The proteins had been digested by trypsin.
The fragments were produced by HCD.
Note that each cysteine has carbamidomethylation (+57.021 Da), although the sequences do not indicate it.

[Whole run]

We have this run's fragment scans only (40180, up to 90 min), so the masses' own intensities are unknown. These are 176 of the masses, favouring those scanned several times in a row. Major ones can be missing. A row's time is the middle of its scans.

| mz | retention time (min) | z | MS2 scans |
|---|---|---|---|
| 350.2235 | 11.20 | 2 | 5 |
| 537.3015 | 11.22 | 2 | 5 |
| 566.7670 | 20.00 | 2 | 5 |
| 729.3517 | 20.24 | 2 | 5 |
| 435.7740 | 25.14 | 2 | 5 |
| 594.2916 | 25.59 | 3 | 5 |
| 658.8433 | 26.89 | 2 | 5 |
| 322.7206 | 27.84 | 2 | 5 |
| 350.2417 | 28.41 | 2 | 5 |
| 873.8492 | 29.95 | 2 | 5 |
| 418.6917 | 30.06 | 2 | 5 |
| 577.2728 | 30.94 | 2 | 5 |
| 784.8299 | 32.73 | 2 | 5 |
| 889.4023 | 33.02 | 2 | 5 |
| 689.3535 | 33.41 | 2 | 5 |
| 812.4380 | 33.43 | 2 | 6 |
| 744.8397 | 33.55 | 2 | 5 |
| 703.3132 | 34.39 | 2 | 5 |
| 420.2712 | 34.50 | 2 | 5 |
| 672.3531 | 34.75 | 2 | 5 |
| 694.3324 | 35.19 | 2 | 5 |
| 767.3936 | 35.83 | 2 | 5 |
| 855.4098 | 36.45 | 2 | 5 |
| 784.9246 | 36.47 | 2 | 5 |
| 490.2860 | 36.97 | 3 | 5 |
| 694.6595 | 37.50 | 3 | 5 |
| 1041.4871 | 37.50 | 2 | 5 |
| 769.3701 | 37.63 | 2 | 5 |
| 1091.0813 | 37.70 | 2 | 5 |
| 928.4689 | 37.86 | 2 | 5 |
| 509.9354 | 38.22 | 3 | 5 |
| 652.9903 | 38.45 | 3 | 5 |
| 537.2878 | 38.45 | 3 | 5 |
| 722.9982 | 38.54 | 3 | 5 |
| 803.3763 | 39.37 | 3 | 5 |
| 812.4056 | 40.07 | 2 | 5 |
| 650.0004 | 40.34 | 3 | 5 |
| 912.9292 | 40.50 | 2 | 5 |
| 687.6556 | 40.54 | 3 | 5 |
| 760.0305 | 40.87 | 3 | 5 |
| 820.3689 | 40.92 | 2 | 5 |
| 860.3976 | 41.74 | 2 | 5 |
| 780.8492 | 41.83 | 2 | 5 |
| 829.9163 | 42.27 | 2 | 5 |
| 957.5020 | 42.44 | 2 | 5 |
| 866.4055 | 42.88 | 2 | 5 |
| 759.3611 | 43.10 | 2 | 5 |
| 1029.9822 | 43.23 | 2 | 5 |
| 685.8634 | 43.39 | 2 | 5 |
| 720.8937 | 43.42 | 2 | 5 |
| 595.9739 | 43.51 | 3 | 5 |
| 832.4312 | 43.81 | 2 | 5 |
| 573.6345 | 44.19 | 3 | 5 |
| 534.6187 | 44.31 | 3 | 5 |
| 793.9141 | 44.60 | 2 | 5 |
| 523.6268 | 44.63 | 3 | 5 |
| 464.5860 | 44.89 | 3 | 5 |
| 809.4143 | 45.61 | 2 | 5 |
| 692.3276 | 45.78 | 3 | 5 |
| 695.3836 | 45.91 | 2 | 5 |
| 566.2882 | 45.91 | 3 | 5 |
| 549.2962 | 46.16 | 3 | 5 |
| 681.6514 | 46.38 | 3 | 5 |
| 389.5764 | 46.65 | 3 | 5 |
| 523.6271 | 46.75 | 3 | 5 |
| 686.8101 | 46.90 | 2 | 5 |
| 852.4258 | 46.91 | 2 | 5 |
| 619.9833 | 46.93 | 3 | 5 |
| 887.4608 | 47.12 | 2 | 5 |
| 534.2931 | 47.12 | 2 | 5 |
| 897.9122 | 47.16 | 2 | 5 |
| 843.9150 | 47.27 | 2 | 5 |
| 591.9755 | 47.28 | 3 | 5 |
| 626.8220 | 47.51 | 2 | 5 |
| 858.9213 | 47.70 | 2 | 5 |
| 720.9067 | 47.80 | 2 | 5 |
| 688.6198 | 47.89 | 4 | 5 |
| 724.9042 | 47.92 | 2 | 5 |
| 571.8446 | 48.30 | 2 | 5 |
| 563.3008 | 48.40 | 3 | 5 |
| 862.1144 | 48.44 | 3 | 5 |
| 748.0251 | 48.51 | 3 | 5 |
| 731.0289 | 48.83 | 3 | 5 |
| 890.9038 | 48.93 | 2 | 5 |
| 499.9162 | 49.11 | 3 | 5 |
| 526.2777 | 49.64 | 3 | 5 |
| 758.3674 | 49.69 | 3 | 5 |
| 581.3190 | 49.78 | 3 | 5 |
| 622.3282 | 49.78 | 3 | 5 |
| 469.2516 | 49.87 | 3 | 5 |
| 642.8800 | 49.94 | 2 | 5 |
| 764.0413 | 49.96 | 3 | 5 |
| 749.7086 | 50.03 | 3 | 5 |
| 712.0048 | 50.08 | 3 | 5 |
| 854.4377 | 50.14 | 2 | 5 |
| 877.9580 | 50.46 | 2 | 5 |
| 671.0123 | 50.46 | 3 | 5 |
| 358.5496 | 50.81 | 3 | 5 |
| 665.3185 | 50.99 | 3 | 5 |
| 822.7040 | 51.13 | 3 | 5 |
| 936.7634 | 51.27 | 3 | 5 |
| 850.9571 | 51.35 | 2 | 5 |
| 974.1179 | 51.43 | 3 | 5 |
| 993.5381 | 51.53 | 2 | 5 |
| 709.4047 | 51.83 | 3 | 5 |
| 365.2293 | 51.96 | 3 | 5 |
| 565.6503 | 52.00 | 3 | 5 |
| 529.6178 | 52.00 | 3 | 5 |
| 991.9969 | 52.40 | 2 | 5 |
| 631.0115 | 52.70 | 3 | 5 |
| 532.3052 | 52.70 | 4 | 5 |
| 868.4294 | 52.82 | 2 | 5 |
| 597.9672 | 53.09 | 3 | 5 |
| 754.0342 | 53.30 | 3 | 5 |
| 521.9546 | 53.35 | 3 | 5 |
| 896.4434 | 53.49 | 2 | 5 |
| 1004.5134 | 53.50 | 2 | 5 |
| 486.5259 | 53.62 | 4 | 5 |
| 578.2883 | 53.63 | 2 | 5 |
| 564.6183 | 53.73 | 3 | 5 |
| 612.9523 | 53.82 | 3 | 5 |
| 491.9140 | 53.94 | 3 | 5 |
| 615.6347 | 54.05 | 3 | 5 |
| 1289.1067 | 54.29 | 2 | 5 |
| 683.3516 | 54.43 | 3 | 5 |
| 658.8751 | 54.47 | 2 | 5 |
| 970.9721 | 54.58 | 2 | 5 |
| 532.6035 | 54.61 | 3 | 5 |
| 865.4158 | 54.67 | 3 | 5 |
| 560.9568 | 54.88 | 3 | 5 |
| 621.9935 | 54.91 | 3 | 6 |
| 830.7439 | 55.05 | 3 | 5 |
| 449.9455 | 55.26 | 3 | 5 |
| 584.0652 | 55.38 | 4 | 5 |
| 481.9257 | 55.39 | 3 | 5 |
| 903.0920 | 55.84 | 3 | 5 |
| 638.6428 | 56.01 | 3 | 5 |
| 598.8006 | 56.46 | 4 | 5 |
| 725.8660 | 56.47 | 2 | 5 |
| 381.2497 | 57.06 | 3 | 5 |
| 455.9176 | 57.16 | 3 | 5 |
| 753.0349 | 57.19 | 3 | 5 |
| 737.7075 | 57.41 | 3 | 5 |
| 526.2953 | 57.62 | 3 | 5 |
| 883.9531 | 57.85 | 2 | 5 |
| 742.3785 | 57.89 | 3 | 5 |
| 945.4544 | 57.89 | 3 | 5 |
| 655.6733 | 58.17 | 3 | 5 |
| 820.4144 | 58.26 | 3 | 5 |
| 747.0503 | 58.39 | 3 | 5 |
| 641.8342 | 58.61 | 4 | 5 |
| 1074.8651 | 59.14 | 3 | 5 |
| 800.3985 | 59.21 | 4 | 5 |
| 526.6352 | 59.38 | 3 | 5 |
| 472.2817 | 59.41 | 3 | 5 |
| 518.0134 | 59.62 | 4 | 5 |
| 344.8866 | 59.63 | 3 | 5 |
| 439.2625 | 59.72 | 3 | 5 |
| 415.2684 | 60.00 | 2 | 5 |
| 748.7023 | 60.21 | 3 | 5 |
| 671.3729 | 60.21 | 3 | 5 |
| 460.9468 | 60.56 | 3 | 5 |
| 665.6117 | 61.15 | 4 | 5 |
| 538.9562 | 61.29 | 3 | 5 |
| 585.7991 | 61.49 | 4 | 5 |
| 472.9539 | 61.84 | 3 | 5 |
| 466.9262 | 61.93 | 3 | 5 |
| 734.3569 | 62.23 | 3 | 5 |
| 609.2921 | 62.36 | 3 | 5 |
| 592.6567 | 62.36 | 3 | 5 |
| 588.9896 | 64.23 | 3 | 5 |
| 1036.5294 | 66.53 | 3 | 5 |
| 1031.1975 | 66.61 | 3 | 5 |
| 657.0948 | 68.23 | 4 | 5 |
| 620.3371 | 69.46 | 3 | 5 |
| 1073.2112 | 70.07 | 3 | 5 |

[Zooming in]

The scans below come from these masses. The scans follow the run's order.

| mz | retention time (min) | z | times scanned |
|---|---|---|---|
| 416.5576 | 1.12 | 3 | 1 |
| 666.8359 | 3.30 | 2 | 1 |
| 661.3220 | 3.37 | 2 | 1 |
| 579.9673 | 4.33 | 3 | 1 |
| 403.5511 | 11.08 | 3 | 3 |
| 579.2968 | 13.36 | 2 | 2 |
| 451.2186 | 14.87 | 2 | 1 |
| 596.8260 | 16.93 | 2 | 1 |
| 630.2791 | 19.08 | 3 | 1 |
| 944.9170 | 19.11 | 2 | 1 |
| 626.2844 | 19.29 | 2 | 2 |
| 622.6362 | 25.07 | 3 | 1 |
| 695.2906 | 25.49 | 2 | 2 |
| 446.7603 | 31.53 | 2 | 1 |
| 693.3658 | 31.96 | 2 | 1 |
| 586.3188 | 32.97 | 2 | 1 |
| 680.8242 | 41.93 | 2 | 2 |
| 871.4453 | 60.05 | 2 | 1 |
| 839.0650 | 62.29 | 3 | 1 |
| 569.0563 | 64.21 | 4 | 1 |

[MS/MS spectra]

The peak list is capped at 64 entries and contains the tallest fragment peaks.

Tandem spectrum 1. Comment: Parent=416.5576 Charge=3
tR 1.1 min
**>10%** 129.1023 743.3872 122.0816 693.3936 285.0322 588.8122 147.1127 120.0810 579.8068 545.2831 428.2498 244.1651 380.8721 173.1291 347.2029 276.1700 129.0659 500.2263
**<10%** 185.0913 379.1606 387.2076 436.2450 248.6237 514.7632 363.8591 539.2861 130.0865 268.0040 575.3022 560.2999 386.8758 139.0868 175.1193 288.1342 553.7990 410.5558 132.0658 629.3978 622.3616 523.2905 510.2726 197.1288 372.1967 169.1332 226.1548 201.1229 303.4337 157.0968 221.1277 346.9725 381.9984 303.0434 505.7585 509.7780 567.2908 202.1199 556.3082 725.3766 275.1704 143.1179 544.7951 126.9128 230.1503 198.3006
Potential peptides:
1. AGTFKPCNKPK [99%]
Annotation: 129.1023 (y1-H2O); 743.3872 (y6); 588.8122 (y10++); 147.1127 (y1); 120.0810 (immonium F); 579.8068 (y10-H2O++); 244.1651 (y2); 129.0659 (b2); 500.2263 (int KPCN); 436.2450 (y7++); 130.0865 (y1-NH3); 560.2999 (y9++); 410.5558 (p-H2O+++); 372.1967 (y6++); 226.1548 (y2-H2O); 509.7780 (y8++); 202.1199 (a3)

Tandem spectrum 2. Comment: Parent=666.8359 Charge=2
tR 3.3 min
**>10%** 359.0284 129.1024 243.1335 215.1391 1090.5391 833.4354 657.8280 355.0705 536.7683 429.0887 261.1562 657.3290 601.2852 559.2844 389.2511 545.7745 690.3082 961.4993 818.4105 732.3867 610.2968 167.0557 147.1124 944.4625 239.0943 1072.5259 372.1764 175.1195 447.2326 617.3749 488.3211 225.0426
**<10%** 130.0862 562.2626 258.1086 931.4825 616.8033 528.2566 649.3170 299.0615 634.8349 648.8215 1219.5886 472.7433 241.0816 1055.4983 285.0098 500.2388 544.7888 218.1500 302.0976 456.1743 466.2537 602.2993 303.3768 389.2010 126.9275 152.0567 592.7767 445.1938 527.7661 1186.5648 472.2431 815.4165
Potential peptides:
1. LEEQTDEVKNK [99%]
Annotation: 129.1024 (y1-H2O); 243.1335 (b2); 215.1391 (a2); 1090.5391 (y9); 833.4354 (y7); 657.8280 (p-H2O++); 536.7683 (b9++); 261.1562 (y2); 601.2852 (b5); 389.2511 (y3); 545.7745 (y9++); 961.4993 (y8); 732.3867 (y6); 610.2968 (y10++); 147.1124 (y1); 944.4625 (y8-NH3); 1072.5259 (b9); 372.1764 (b3); 488.3211 (y4); 130.0862 (y1-NH3); 258.1086 (int EQ); 528.2566 (b9-NH3++); 1219.5886 (y10); 472.7433 (y8-NH3++); 1055.4983 (b9-NH3); 500.2388 (b4); 445.1938 (int TDEV); 527.7661 (b9-H2O++); 1186.5648 (b10); 472.2431 (y8-H2O++); 815.4165 (y7-H2O)

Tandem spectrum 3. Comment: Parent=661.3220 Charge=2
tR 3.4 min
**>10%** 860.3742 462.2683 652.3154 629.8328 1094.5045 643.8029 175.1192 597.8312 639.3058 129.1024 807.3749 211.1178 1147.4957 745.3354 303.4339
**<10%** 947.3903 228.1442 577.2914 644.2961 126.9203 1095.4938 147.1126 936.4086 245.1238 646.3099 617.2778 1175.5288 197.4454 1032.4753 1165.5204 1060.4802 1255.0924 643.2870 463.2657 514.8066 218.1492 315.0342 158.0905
Potential peptides:
1. ARGTETEDSLSR [99%]
Annotation: 860.3742 (b8); 462.2683 (y4); 652.3154 (p-H2O++); 1094.5045 (y10); 175.1192 (y1); 807.3749 (y7); 211.1178 (b2-NH3); 1147.4957 (b11); 745.3354 (b7); 947.3903 (b9); 228.1442 (b2); 577.2914 (y5); 936.4086 (y8); 245.1238 (y2-NH3); 617.2778 (y11-NH3++); 1060.4802 (b10); 158.0905 (y1-NH3)

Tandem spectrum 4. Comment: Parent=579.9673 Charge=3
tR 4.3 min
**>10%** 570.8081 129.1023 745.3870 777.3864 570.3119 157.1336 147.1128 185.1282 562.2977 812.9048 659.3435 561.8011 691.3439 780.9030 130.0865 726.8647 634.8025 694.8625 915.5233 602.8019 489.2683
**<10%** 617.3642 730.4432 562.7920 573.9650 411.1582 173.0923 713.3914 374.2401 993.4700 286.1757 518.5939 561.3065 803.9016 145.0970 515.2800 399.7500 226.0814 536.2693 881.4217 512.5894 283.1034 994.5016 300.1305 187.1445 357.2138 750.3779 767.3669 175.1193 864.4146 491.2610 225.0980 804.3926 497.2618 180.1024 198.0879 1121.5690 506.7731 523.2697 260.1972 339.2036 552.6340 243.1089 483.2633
Potential peptides:
1. LATAIM(ox)KENAQM(ox)KEK [99%]
Annotation: 129.1023 (y1-H2O); 745.3870 (y13-CH4SO++); 777.3864 (y13++); 157.1336 (a2); 147.1128 (y1); 185.1282 (b2); 812.9048 (y14++); 659.3435 (y11-CH4SO++); 691.3439 (y11++); 780.9030 (y14-CH4SO++); 130.0865 (y1-NH3); 726.8647 (y12++); 634.8025 (y10++); 694.8625 (y12-CH4SO++); 602.8019 (y10-CH4SO++); 573.9650 (p-H2O+++); 993.4700 (y8); 286.1757 (b3); 518.5939 (y13+++); 803.9016 (y14-H2O++); 357.2138 (b4); 750.3779 (y6); 804.3926 (y14-NH3++); 1121.5690 (y9); 339.2036 (b4-H2O)

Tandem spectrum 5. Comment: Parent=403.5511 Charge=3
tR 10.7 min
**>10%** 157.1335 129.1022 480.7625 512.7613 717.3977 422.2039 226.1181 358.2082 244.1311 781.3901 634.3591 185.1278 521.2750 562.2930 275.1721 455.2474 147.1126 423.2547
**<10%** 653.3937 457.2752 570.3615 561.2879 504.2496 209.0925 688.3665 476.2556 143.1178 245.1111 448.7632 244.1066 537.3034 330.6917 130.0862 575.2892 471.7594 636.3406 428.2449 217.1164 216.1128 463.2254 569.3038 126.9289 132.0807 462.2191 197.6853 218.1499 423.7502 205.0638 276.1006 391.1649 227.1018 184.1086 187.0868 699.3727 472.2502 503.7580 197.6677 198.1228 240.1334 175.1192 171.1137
Potential peptides:
1. AIDKM(ox)IVM(ox)GAK [98%]
Annotation: 157.1335 (a2); 129.1022 (y1-H2O); 480.7625 (y9-CH4SO++); 512.7613 (y9++); 717.3977 (y7-CH4SO); 422.2039 (y4); 358.2082 (y4-CH4SO); 244.1311 (int DK); 781.3901 (y7); 634.3591 (y6); 185.1278 (b2); 521.2750 (y5); 275.1721 (y3); 455.2474 (y8++); 147.1126 (y1); 457.2752 (y5-CH4SO); 570.3615 (y6-CH4SO); 504.2496 (y5-NH3); 688.3665 (b6); 537.3034 (y10-CH4SO++); 130.0862 (y1-NH3); 575.2892 (b5); 428.2449 (b4); 569.3038 (y10++); 218.1499 (y2); 205.0638 (int M(ox)G); 276.1006 (int M(ox)GA); 391.1649 (int DKM(ox)); 503.7580 (y9-H2O++)

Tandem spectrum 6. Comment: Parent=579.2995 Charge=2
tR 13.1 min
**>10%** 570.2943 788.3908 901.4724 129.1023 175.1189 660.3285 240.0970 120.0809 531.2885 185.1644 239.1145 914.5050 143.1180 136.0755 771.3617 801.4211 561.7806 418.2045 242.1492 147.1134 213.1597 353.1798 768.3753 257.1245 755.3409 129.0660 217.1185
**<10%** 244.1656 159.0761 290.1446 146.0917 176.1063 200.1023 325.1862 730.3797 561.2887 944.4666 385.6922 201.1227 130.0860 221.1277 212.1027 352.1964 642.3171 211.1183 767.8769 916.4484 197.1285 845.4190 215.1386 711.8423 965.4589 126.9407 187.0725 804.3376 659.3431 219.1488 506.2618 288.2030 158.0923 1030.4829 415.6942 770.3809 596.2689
Potential peptides:
1. QQIQELQDR [99%]
Annotation: 570.2943 (p-H2O++); 788.3908 (y6); 901.4724 (y7); 175.1189 (y1); 660.3285 (y5); 240.0970 (b2-NH3); 531.2885 (y4); 239.1145 (b2-H2O); 771.3617 (y6-NH3); 418.2045 (y3); 242.1492 (int QI); 353.1798 (b3-NH3); 257.1245 (b2); 290.1446 (y2); 385.6922 (y6-H2O++); 352.1964 (b3-H2O); 642.3171 (y5-H2O); 506.2618 (y8-H2O++); 158.0923 (y1-NH3); 770.3809 (y6-H2O)

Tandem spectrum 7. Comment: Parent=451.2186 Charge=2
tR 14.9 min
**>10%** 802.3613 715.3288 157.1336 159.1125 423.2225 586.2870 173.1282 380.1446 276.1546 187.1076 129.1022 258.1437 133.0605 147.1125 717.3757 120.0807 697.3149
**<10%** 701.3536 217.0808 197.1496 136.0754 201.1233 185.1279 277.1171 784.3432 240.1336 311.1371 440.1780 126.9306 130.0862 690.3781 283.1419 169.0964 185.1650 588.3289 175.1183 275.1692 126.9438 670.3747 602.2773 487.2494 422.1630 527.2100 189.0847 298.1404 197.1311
Potential peptides:
1. VSEYFEK [99%]
Annotation: 802.3613 (y6); 715.3288 (y5); 159.1125 (a2); 423.2225 (y3); 586.2870 (y4); 380.1446 (int SEY); 276.1546 (y2); 187.1076 (b2); 129.1022 (y1-H2O); 258.1437 (y2-H2O); 147.1125 (y1); 120.0807 (immonium F); 697.3149 (y5-H2O); 217.0808 (int SE); 136.0754 (immonium Y); 277.1171 (int FE); 784.3432 (y6-H2O); 311.1371 (int YF); 440.1780 (int EYF); 130.0862 (y1-NH3); 283.1419 (int YF-CO); 169.0964 (b2-H2O); 527.2100 (int SEYF); 189.0847 (int SE-CO); 298.1404 (b3-H2O)

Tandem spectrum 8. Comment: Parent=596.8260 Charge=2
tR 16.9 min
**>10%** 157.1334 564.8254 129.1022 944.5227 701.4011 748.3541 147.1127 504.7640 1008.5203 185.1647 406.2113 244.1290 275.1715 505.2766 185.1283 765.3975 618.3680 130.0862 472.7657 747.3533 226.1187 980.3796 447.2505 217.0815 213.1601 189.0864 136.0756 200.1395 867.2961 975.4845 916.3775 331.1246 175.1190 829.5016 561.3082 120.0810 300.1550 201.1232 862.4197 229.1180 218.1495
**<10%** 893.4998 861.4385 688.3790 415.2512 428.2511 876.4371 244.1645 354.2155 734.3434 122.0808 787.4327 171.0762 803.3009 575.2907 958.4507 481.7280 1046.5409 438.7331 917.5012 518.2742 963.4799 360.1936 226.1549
Compared with scan 5, the neutral mass is about 15.99 Da lighter. Recurring here: that scan's b2, b4, b5, b6, y1, y2 and y3. Moved by the same mass, divided by the ion's charge: scan 5's y4 to 406.2113, y5 to 505.2766, y6 to 618.3680, y7 to 765.3975, y8++ to 447.2505.
Potential peptides:
1. AIDKM(ox)IVMGAK [99%]
Annotation: 157.1334 (a2); 564.8254 (p-CH4SO++); 129.1022 (y1-H2O); 944.5227 (y9-CH4SO); 701.4011 (y7-CH4SO); 147.1127 (y1); 504.7640 (y9++); 1008.5203 (y9); 185.1647 (int IV-CO); 406.2113 (y4); 244.1290 (int DK); 275.1715 (y3); 505.2766 (y5); 185.1283 (b2); 765.3975 (y7); 618.3680 (y6); 130.0862 (y1-NH3); 472.7657 (y9-CH4SO++); 447.2505 (y8++); 213.1601 (int IV); 200.1395 (y2-H2O); 975.4845 (b9); 561.3082 (y10++); 300.1550 (b3); 201.1232 (y2-NH3); 229.1180 (int ID); 218.1495 (y2); 893.4998 (y8); 688.3790 (b6); 415.2512 (y8-CH4SO++); 428.2511 (b4); 787.4327 (b7); 575.2907 (b5); 1046.5409 (b10); 438.7331 (y8-NH3++); 360.1936 (int M(ox)IV)

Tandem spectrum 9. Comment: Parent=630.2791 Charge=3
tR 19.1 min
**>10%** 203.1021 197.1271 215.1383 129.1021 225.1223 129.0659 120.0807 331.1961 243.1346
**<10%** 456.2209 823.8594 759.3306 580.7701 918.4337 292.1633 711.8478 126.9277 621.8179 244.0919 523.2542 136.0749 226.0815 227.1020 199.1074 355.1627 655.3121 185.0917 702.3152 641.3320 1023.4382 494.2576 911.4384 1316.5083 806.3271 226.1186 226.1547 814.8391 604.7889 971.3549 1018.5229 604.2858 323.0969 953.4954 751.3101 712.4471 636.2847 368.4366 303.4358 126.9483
Potential peptides:
1. EIENNEDM(ox)EKFYKPS [99%]
Annotation: 203.1021 (y2); 215.1383 (a2); 225.1223 (b2-H2O); 120.0807 (immonium F); 331.1961 (y3); 243.1346 (b2); 823.8594 (y13++); 759.3306 (y12++); 580.7701 (y9++); 292.1633 (int YK); 244.0919 (int EN); 523.2542 (y8++); 136.0749 (immonium Y); 226.0815 (int EN-H2O); 185.0917 (y2-H2O); 702.3152 (y11++); 641.3320 (y5); 494.2576 (y4); 226.1547 (int KP); 814.8391 (y13-H2O++); 636.2847 (y10-H2O++)

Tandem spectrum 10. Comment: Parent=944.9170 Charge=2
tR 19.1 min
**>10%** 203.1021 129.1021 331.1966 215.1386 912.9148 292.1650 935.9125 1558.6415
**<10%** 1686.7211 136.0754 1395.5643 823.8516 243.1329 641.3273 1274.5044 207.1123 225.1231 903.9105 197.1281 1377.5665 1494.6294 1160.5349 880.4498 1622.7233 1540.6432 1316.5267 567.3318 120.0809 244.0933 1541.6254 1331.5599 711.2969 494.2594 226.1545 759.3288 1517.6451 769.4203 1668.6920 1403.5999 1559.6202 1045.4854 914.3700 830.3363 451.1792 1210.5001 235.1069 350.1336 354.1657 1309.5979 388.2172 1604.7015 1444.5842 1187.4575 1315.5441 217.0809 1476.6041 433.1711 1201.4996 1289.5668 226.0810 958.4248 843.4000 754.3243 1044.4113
Same neutral mass as scan 9, at another charge and at about the same time. Recurring here: that scan's b2, y2, y3, y4, y5, y12++ and y13++.
Potential peptides:
1. EIENNEDM(ox)EKFYKPS [99%]
Annotation: 203.1021 (y2); 331.1966 (y3); 215.1386 (a2); 912.9148 (p-CH4SO++); 292.1650 (int YK); 935.9125 (p-H2O++); 1558.6415 (b12); 1686.7211 (b13); 136.0754 (immonium Y); 1395.5643 (b11); 823.8516 (y13++); 243.1329 (b2); 641.3273 (y5); 225.1231 (b2-H2O); 1377.5665 (b11-H2O); 1494.6294 (b12-CH4SO); 1160.5349 (y9); 880.4498 (y7-H2O); 1622.7233 (b13-CH4SO); 120.0809 (immonium F); 244.0933 (int EN); 711.2969 (b6-H2O); 494.2594 (y4); 226.1545 (int KP); 759.3288 (y12++); 1517.6451 (y12); 769.4203 (y6); 1403.5999 (y11); 354.1657 (b3-H2O); 1289.5668 (y10); 226.0810 (int EN-H2O)

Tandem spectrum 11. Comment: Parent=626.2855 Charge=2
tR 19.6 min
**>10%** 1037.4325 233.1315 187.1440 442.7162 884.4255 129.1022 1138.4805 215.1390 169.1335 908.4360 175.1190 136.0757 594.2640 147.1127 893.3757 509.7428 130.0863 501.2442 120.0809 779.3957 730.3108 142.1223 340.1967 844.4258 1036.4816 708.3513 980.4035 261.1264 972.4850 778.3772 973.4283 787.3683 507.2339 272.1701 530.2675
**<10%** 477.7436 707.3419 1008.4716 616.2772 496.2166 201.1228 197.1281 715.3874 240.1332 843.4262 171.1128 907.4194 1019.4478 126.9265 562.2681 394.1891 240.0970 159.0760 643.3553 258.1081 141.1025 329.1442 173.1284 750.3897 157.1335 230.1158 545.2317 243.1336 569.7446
Potential peptides:
1. ITGSYNDYYR [99%]
Annotation: 1037.4325 (y8); 187.1440 (a2); 1138.4805 (y9); 215.1390 (b2); 175.1190 (y1); 136.0757 (immonium Y); 893.3757 (y6); 501.2442 (y3); 730.3108 (y5); 980.4035 (y7); 616.2772 (y4); 197.1281 (b2-H2O); 569.7446 (y9++)

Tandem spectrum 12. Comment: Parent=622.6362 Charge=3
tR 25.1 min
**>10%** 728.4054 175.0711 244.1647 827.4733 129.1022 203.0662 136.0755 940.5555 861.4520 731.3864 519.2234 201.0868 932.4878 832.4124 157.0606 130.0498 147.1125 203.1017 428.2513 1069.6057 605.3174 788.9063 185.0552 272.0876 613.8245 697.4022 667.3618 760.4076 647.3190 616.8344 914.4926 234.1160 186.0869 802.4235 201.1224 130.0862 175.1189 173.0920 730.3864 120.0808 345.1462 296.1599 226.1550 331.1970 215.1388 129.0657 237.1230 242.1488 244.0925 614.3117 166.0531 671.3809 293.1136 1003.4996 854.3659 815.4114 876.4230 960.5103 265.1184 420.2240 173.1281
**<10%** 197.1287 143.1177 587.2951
Potential peptides:
1. DSSDGATYELVGSRPPSK [98%]
Annotation: 728.4054 (y7); 175.0711 (a2); 827.4733 (y8); 129.1022 (y1-H2O); 203.0662 (b2); 136.0755 (immonium Y); 940.5555 (y9); 731.3864 (y14++); 832.4124 (y16++); 147.1125 (y1); 428.2513 (y4); 1069.6057 (y10); 788.9063 (y15++); 185.0552 (b2-H2O); 272.0876 (b3-H2O); 667.3618 (y12++); 616.8344 (y11++); 130.0862 (y1-NH3); 173.0920 (int AT); 331.1970 (y3); 129.0657 (int GA); 237.1230 (int TY-CO); 244.0925 (int DGA); 671.3809 (y6); 293.1136 (int YE); 265.1184 (int TY)

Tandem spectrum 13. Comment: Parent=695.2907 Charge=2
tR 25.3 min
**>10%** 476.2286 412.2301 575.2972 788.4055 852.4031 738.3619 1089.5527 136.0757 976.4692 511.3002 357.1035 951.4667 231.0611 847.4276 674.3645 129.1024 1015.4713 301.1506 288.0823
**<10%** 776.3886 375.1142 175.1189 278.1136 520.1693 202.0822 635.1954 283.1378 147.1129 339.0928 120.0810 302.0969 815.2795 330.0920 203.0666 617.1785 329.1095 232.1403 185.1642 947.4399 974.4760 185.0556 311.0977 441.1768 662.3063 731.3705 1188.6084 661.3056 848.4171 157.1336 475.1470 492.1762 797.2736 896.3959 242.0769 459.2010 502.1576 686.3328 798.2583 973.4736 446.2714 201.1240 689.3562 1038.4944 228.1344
Potential peptides:
1. DDGSYNYVPM(ox)GR [99%]
Annotation: 476.2286 (y4); 412.2301 (y4-CH4SO); 575.2972 (y5); 788.4055 (y7-CH4SO); 852.4031 (y7); 738.3619 (y6); 136.0757 (immonium Y); 511.3002 (y5-CH4SO); 357.1035 (b4-H2O); 951.4667 (y8-CH4SO); 231.0611 (b2); 674.3645 (y6-CH4SO); 1015.4713 (y8); 288.0823 (b3); 375.1142 (b4); 175.1189 (y1); 278.1136 (int YN); 520.1693 (b5-H2O); 635.1954 (b6-NH3); 815.2795 (b7); 203.0666 (a2); 232.1403 (y2); 441.1768 (int YNY); 797.2736 (b7-H2O); 459.2010 (y4-NH3); 798.2583 (b7-NH3); 1038.4944 (y9-CH4SO)
Probably co-isolated: NSVLEASNEASLR (2+), giving 202.0822 (b2); 301.1506 (b3); 446.2714 (y4); 689.3562 (y6); 776.3886 (y7); 847.4276 (y8); 976.4692 (y9); 1089.5527 (y10)

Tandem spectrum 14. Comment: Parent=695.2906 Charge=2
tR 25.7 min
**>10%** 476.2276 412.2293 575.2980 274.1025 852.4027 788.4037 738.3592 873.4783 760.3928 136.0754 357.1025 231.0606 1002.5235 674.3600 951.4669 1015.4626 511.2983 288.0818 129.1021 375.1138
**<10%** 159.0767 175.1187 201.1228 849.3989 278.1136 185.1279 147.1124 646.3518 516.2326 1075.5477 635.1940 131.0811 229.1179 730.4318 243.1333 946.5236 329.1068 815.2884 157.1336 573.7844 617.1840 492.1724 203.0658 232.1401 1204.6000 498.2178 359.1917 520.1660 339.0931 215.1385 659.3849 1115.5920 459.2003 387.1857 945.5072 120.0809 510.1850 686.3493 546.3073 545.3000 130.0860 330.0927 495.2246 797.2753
Same precursor as scan 13 and at about the same time. Shared peaks include that scan's b7, y1, y2, y4, y5, y6, y7 and y8.
Potential peptides:
1. DDGSYNYVPM(ox)GR [99%]
Annotation: 476.2276 (y4); 412.2293 (y4-CH4SO); 575.2980 (y5); 852.4027 (y7); 788.4037 (y7-CH4SO); 738.3592 (y6); 136.0754 (immonium Y); 357.1025 (b4-H2O); 231.0606 (b2); 674.3600 (y6-CH4SO); 951.4669 (y8-CH4SO); 1015.4626 (y8); 511.2983 (y5-CH4SO); 288.0818 (b3); 375.1138 (b4); 175.1187 (y1); 278.1136 (int YN); 635.1940 (b6-NH3); 815.2884 (b7); 203.0658 (a2); 232.1401 (y2); 520.1660 (b5-H2O); 459.2003 (y4-NH3); 797.2753 (b7-H2O)
Probably co-isolated: SADLEINANSAGVK (2+), giving 147.1124 (y1); 159.0767 (b2); 274.1025 (b3); 387.1857 (b4); 516.2326 (b5); 646.3518 (y7); 760.3928 (y8); 873.4783 (y9); 1002.5235 (y10)

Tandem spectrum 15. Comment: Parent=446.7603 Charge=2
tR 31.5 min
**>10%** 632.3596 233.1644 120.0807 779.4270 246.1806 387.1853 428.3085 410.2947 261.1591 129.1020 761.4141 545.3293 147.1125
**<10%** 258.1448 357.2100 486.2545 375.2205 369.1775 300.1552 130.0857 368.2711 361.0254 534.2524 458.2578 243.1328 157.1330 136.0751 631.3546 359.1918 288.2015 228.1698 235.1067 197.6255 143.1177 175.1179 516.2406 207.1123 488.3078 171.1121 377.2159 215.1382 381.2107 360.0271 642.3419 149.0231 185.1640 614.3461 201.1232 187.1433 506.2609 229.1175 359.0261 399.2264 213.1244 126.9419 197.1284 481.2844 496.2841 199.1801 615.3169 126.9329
Potential peptides:
1. IFSGLEVK [99%]
Annotation: 632.3596 (y6); 233.1644 (a2); 120.0807 (immonium F); 779.4270 (y7); 246.1806 (y2); 387.1853 (int SGLE); 261.1591 (b2); 129.1020 (y1-H2O); 761.4141 (y7-H2O); 545.3293 (y5); 147.1125 (y1); 258.1448 (int SGL); 357.2100 (y3-H2O); 375.2205 (y3); 300.1552 (int GLE); 130.0857 (y1-NH3); 243.1328 (int LE); 228.1698 (y2-H2O); 235.1067 (int FS); 143.1177 (int GL-CO); 207.1123 (int FS-CO); 488.3078 (y4); 171.1121 (int GL); 215.1382 (int LE-CO); 381.2107 (y7-H2O++); 614.3461 (y6-H2O); 201.1232 (int EV-CO); 229.1175 (int EV)

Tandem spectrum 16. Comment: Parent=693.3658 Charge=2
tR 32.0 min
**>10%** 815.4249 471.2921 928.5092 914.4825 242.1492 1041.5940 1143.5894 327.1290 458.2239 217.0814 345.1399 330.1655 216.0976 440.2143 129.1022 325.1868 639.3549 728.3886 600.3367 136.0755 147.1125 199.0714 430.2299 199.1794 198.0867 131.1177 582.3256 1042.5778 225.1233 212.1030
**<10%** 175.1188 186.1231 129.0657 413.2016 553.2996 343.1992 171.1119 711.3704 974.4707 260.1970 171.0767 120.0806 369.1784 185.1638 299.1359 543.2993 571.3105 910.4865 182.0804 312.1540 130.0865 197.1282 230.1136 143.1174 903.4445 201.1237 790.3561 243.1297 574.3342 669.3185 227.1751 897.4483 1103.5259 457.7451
Potential peptides:
1. GASELLSQEPNLK [99%]
Annotation: 815.4249 (y7); 471.2921 (y4); 928.5092 (y8); 1041.5940 (y9); 327.1290 (b4-H2O); 458.2239 (b5); 217.0814 (int SE); 345.1399 (b4); 330.1655 (int SEL); 216.0976 (b3); 440.2143 (b5-H2O); 129.1022 (y1-H2O); 325.1868 (int PNL); 728.3886 (y6); 600.3367 (y5); 147.1125 (y1); 199.0714 (int SE-H2O); 430.2299 (a5); 199.1794 (int LL-CO); 198.0867 (b3-H2O); 582.3256 (y5-H2O); 212.1030 (int PN); 129.0657 (b2); 553.2996 (b6-H2O); 711.3704 (y6-NH3); 260.1970 (y2); 571.3105 (b6); 312.1540 (int SEL-H2O); 130.0865 (y1-NH3); 201.1237 (int LS); 227.1751 (int LL)

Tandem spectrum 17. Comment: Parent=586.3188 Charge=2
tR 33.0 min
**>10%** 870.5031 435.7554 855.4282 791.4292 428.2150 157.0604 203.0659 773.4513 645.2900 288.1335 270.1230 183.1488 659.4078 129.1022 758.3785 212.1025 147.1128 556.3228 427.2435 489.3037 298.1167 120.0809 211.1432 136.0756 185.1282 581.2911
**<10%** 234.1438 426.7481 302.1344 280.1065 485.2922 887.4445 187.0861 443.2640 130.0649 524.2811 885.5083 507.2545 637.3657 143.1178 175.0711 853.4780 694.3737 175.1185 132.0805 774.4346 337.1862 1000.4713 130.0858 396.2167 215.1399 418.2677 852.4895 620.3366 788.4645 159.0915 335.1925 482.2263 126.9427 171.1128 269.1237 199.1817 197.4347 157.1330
Potential peptides:
1. SDVPNGLAALSK [50%]
2. SDVPNGLAAISK [50%]
The sequence fits with Ile and with Leu.
Annotation (best match): 870.5031 (y9); 435.7554 (y9++); 203.0659 (b2); 773.4513 (y8); 659.4078 (y7); 129.1022 (y1-H2O); 212.1025 (int PN); 147.1128 (y1); 427.2435 (y9-NH3++); 489.3037 (y5); 185.1282 (int LA); 234.1438 (y2); 426.7481 (y9-H2O++); 302.1344 (b3); 485.2922 (y10++); 524.2811 (int PNGLAA); 143.1178 (int GL-CO); 175.0711 (a2); 853.4780 (y9-NH3); 130.0858 (y1-NH3); 418.2677 (y4); 852.4895 (y9-H2O); 171.1128 (int GL); 269.1237 (int PNG); 157.1330 (int LA-CO)

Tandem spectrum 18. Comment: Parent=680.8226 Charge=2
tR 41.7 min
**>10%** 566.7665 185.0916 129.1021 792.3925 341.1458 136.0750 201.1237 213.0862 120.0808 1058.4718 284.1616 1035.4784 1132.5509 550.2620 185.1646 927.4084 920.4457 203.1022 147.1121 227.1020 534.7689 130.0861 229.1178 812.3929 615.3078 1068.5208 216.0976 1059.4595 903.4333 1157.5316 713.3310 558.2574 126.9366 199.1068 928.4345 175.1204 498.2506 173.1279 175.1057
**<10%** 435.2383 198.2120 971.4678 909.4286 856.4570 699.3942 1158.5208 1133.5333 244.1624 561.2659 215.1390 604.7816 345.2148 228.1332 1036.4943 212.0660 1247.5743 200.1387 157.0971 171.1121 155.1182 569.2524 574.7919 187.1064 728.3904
Potential peptides:
1. IDPDQIEDM(ox)LR [95%]
Annotation: 566.7665 (y9++); 792.3925 (y6); 341.1458 (int PDQ); 201.1237 (a2); 1035.4784 (y8); 1132.5509 (y9); 550.2620 (y4); 920.4457 (y7); 534.7689 (y9-CH4SO++); 229.1178 (b2); 615.3078 (y5-CH4SO); 903.4333 (y7-NH3); 558.2574 (y9-NH3++); 175.1204 (y1); 435.2383 (y3); 856.4570 (y7-CH4SO); 1247.5743 (y10); 569.2524 (b5); 728.3904 (y6-CH4SO)

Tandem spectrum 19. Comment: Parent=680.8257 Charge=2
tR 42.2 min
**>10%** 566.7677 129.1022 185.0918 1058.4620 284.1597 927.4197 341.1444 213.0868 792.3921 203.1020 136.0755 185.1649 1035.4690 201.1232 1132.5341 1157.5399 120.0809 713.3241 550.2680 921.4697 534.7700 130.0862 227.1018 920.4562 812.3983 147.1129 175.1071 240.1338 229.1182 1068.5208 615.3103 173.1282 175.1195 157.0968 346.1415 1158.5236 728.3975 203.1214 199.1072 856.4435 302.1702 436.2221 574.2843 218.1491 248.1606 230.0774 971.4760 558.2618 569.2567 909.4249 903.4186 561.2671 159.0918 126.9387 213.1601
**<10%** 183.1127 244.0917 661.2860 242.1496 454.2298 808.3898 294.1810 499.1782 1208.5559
The same precursor as scan 18. Shared peaks include scan 18's b5, y1, y4, y6, y7, y8, y9 and y9++.
Potential peptides:
1. IDPDQIEDM(ox)LR [95%]
Annotation: 566.7677 (y9++); 341.1444 (int PDQ); 792.3921 (y6); 1035.4690 (y8); 201.1232 (a2); 1132.5341 (y9); 550.2680 (y4); 534.7700 (y9-CH4SO++); 920.4562 (y7); 229.1182 (b2); 615.3103 (y5-CH4SO); 175.1195 (y1); 728.3975 (y6-CH4SO); 971.4760 (y8-CH4SO); 558.2618 (y9-NH3++); 569.2567 (b5); 903.4186 (y7-NH3); 661.2860 (y5-H2O); 454.2298 (int PDQI)
Probably co-isolated: TTVMDVYNSMAK (2+), giving 147.1129 (y1); 203.1020 (b2); 218.1491 (y2); 302.1702 (b3); 436.2221 (y4); 713.3241 (y6); 812.3983 (y7); 927.4197 (y8); 1058.4620 (y9); 1157.5399 (y10)

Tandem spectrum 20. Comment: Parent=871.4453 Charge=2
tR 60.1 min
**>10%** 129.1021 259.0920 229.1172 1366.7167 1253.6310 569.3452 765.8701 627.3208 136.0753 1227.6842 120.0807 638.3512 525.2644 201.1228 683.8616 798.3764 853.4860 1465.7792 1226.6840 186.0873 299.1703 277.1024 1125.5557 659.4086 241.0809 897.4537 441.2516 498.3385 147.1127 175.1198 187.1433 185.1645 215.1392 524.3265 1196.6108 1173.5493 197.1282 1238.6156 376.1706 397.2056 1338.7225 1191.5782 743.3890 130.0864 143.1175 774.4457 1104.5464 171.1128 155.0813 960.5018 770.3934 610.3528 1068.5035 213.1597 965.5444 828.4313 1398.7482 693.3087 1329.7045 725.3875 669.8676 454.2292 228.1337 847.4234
Potential peptides:
1. KPPFVPGLECAGIVEE [90%]
Annotation: 259.0920 (y2-H2O); 1366.7167 (b13); 1253.6310 (b12); 569.3452 (b5); 627.3208 (b12++); 120.0807 (immonium F); 683.8616 (b13++); 1465.7792 (b14); 277.1024 (y2); 441.2516 (int PPFV); 1196.6108 (b11); 1173.5493 (y11); 376.1706 (y3); 397.2056 (int PGLE); 1338.7225 (a13); 965.5444 (b9)

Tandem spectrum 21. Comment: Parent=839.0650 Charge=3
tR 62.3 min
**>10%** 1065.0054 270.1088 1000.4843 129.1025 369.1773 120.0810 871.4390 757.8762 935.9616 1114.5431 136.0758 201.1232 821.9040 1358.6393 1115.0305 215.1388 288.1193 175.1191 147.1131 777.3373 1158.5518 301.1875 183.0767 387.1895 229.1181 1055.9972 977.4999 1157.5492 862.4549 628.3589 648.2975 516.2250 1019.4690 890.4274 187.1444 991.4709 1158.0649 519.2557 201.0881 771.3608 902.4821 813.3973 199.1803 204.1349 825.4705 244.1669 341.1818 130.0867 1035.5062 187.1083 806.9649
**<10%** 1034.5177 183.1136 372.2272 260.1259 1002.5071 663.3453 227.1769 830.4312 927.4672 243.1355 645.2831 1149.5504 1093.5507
Potential peptides:
1. (ac)-SASVEEEVQRPLEELEEQSER [99%]
Annotation: 1065.0054 (y17++); 270.1088 (b3-H2O); 1000.4843 (y16++); 369.1773 (b4-H2O); 871.4390 (y14++); 757.8762 (y12++); 935.9616 (y15++); 1114.5431 (y18++); 201.1232 (int VE-CO); 821.9040 (y13++); 1358.6393 (y11); 215.1388 (int LE-CO); 288.1193 (b3); 175.1191 (y1); 777.3373 (y6); 1158.5518 (b10 iso1); 183.0767 (b2-H2O); 387.1895 (b4); 229.1181 (int VE); 1055.9972 (y17-H2O++); 1157.5492 (b10); 648.2975 (y5); 516.2250 (b5); 1019.4690 (y8); 890.4274 (y7); 991.4709 (y16-H2O++); 1158.0649 (y19++); 519.2557 (y4); 201.0881 (b2); 813.3973 (b14++); 187.1083 (int SV); 260.1259 (y4++); 243.1355 (int LE); 645.2831 (b6); 1149.5504 (y19-NH3++)

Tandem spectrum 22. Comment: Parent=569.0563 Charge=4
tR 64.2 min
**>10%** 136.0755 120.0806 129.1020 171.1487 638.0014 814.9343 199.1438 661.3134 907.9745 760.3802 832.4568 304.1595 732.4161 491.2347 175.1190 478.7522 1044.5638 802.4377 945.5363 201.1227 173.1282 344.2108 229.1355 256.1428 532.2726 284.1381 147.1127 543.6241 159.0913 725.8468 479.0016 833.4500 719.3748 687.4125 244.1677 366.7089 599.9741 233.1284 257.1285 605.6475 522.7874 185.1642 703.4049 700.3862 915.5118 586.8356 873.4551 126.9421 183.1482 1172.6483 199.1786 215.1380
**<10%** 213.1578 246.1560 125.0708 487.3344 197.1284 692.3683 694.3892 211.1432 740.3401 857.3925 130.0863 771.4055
Potential peptides:
1. VVYPWGGDNIKEIDAELKAR [99%]
Annotation: 136.0755 (immonium Y); 171.1487 (a2); 638.0014 (y17+++); 814.9343 (y15++); 199.1438 (b2); 907.9745 (y16++); 175.1190 (y1); 478.7522 (y17++++); 1044.5638 (y9); 802.4377 (y7); 344.2108 (y6++); 256.1428 (int PW-CO); 284.1381 (int PW); 543.6241 (y15+++); 159.0913 (immonium W); 479.0016 (y17++++ iso1); 687.4125 (y6); 244.1677 (y4++); 605.6475 (y16+++); 522.7874 (y9++); 586.8356 (y10++); 1172.6483 (y10); 246.1560 (y2); 487.3344 (y4)

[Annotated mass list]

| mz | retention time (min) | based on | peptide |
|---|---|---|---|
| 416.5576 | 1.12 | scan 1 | AGTFKPCNKPK |
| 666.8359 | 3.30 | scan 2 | LEEQTDEVKNK |
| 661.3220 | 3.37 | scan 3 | ARGTETEDSLSR |
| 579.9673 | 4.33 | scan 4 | LATAIM(ox)KENAQM(ox)KEK |
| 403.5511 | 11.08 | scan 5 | AIDKM(ox)IVM(ox)GAK |
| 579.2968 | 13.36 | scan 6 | QQIQELQDR |
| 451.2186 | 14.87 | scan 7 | VSEYFEK |
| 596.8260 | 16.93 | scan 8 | AIDKM(ox)IVMGAK |
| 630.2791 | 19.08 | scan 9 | EIENNEDM(ox)EKFYKPS |
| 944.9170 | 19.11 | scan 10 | EIENNEDM(ox)EKFYKPS |
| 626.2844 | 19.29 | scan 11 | ITGSYNDYYR |
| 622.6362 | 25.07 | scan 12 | DSSDGATYELVGSRPPSK |
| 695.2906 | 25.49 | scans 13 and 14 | DDGSYNYVPM(ox)GR |
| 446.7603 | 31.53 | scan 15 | IFSGLEVK |
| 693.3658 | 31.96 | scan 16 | GASELLSQEPNLK |
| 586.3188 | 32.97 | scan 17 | SDVPNGLAALSK (I or L uncertain) |
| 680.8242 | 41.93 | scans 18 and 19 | IDPDQIEDM(ox)LR |
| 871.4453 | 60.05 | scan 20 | KPPFVPGLECAGIVEE |
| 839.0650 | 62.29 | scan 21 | (ac)-SASVEEEVQRPLEELEEQSER |
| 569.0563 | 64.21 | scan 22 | VVYPWGGDNIKEIDAELKAR |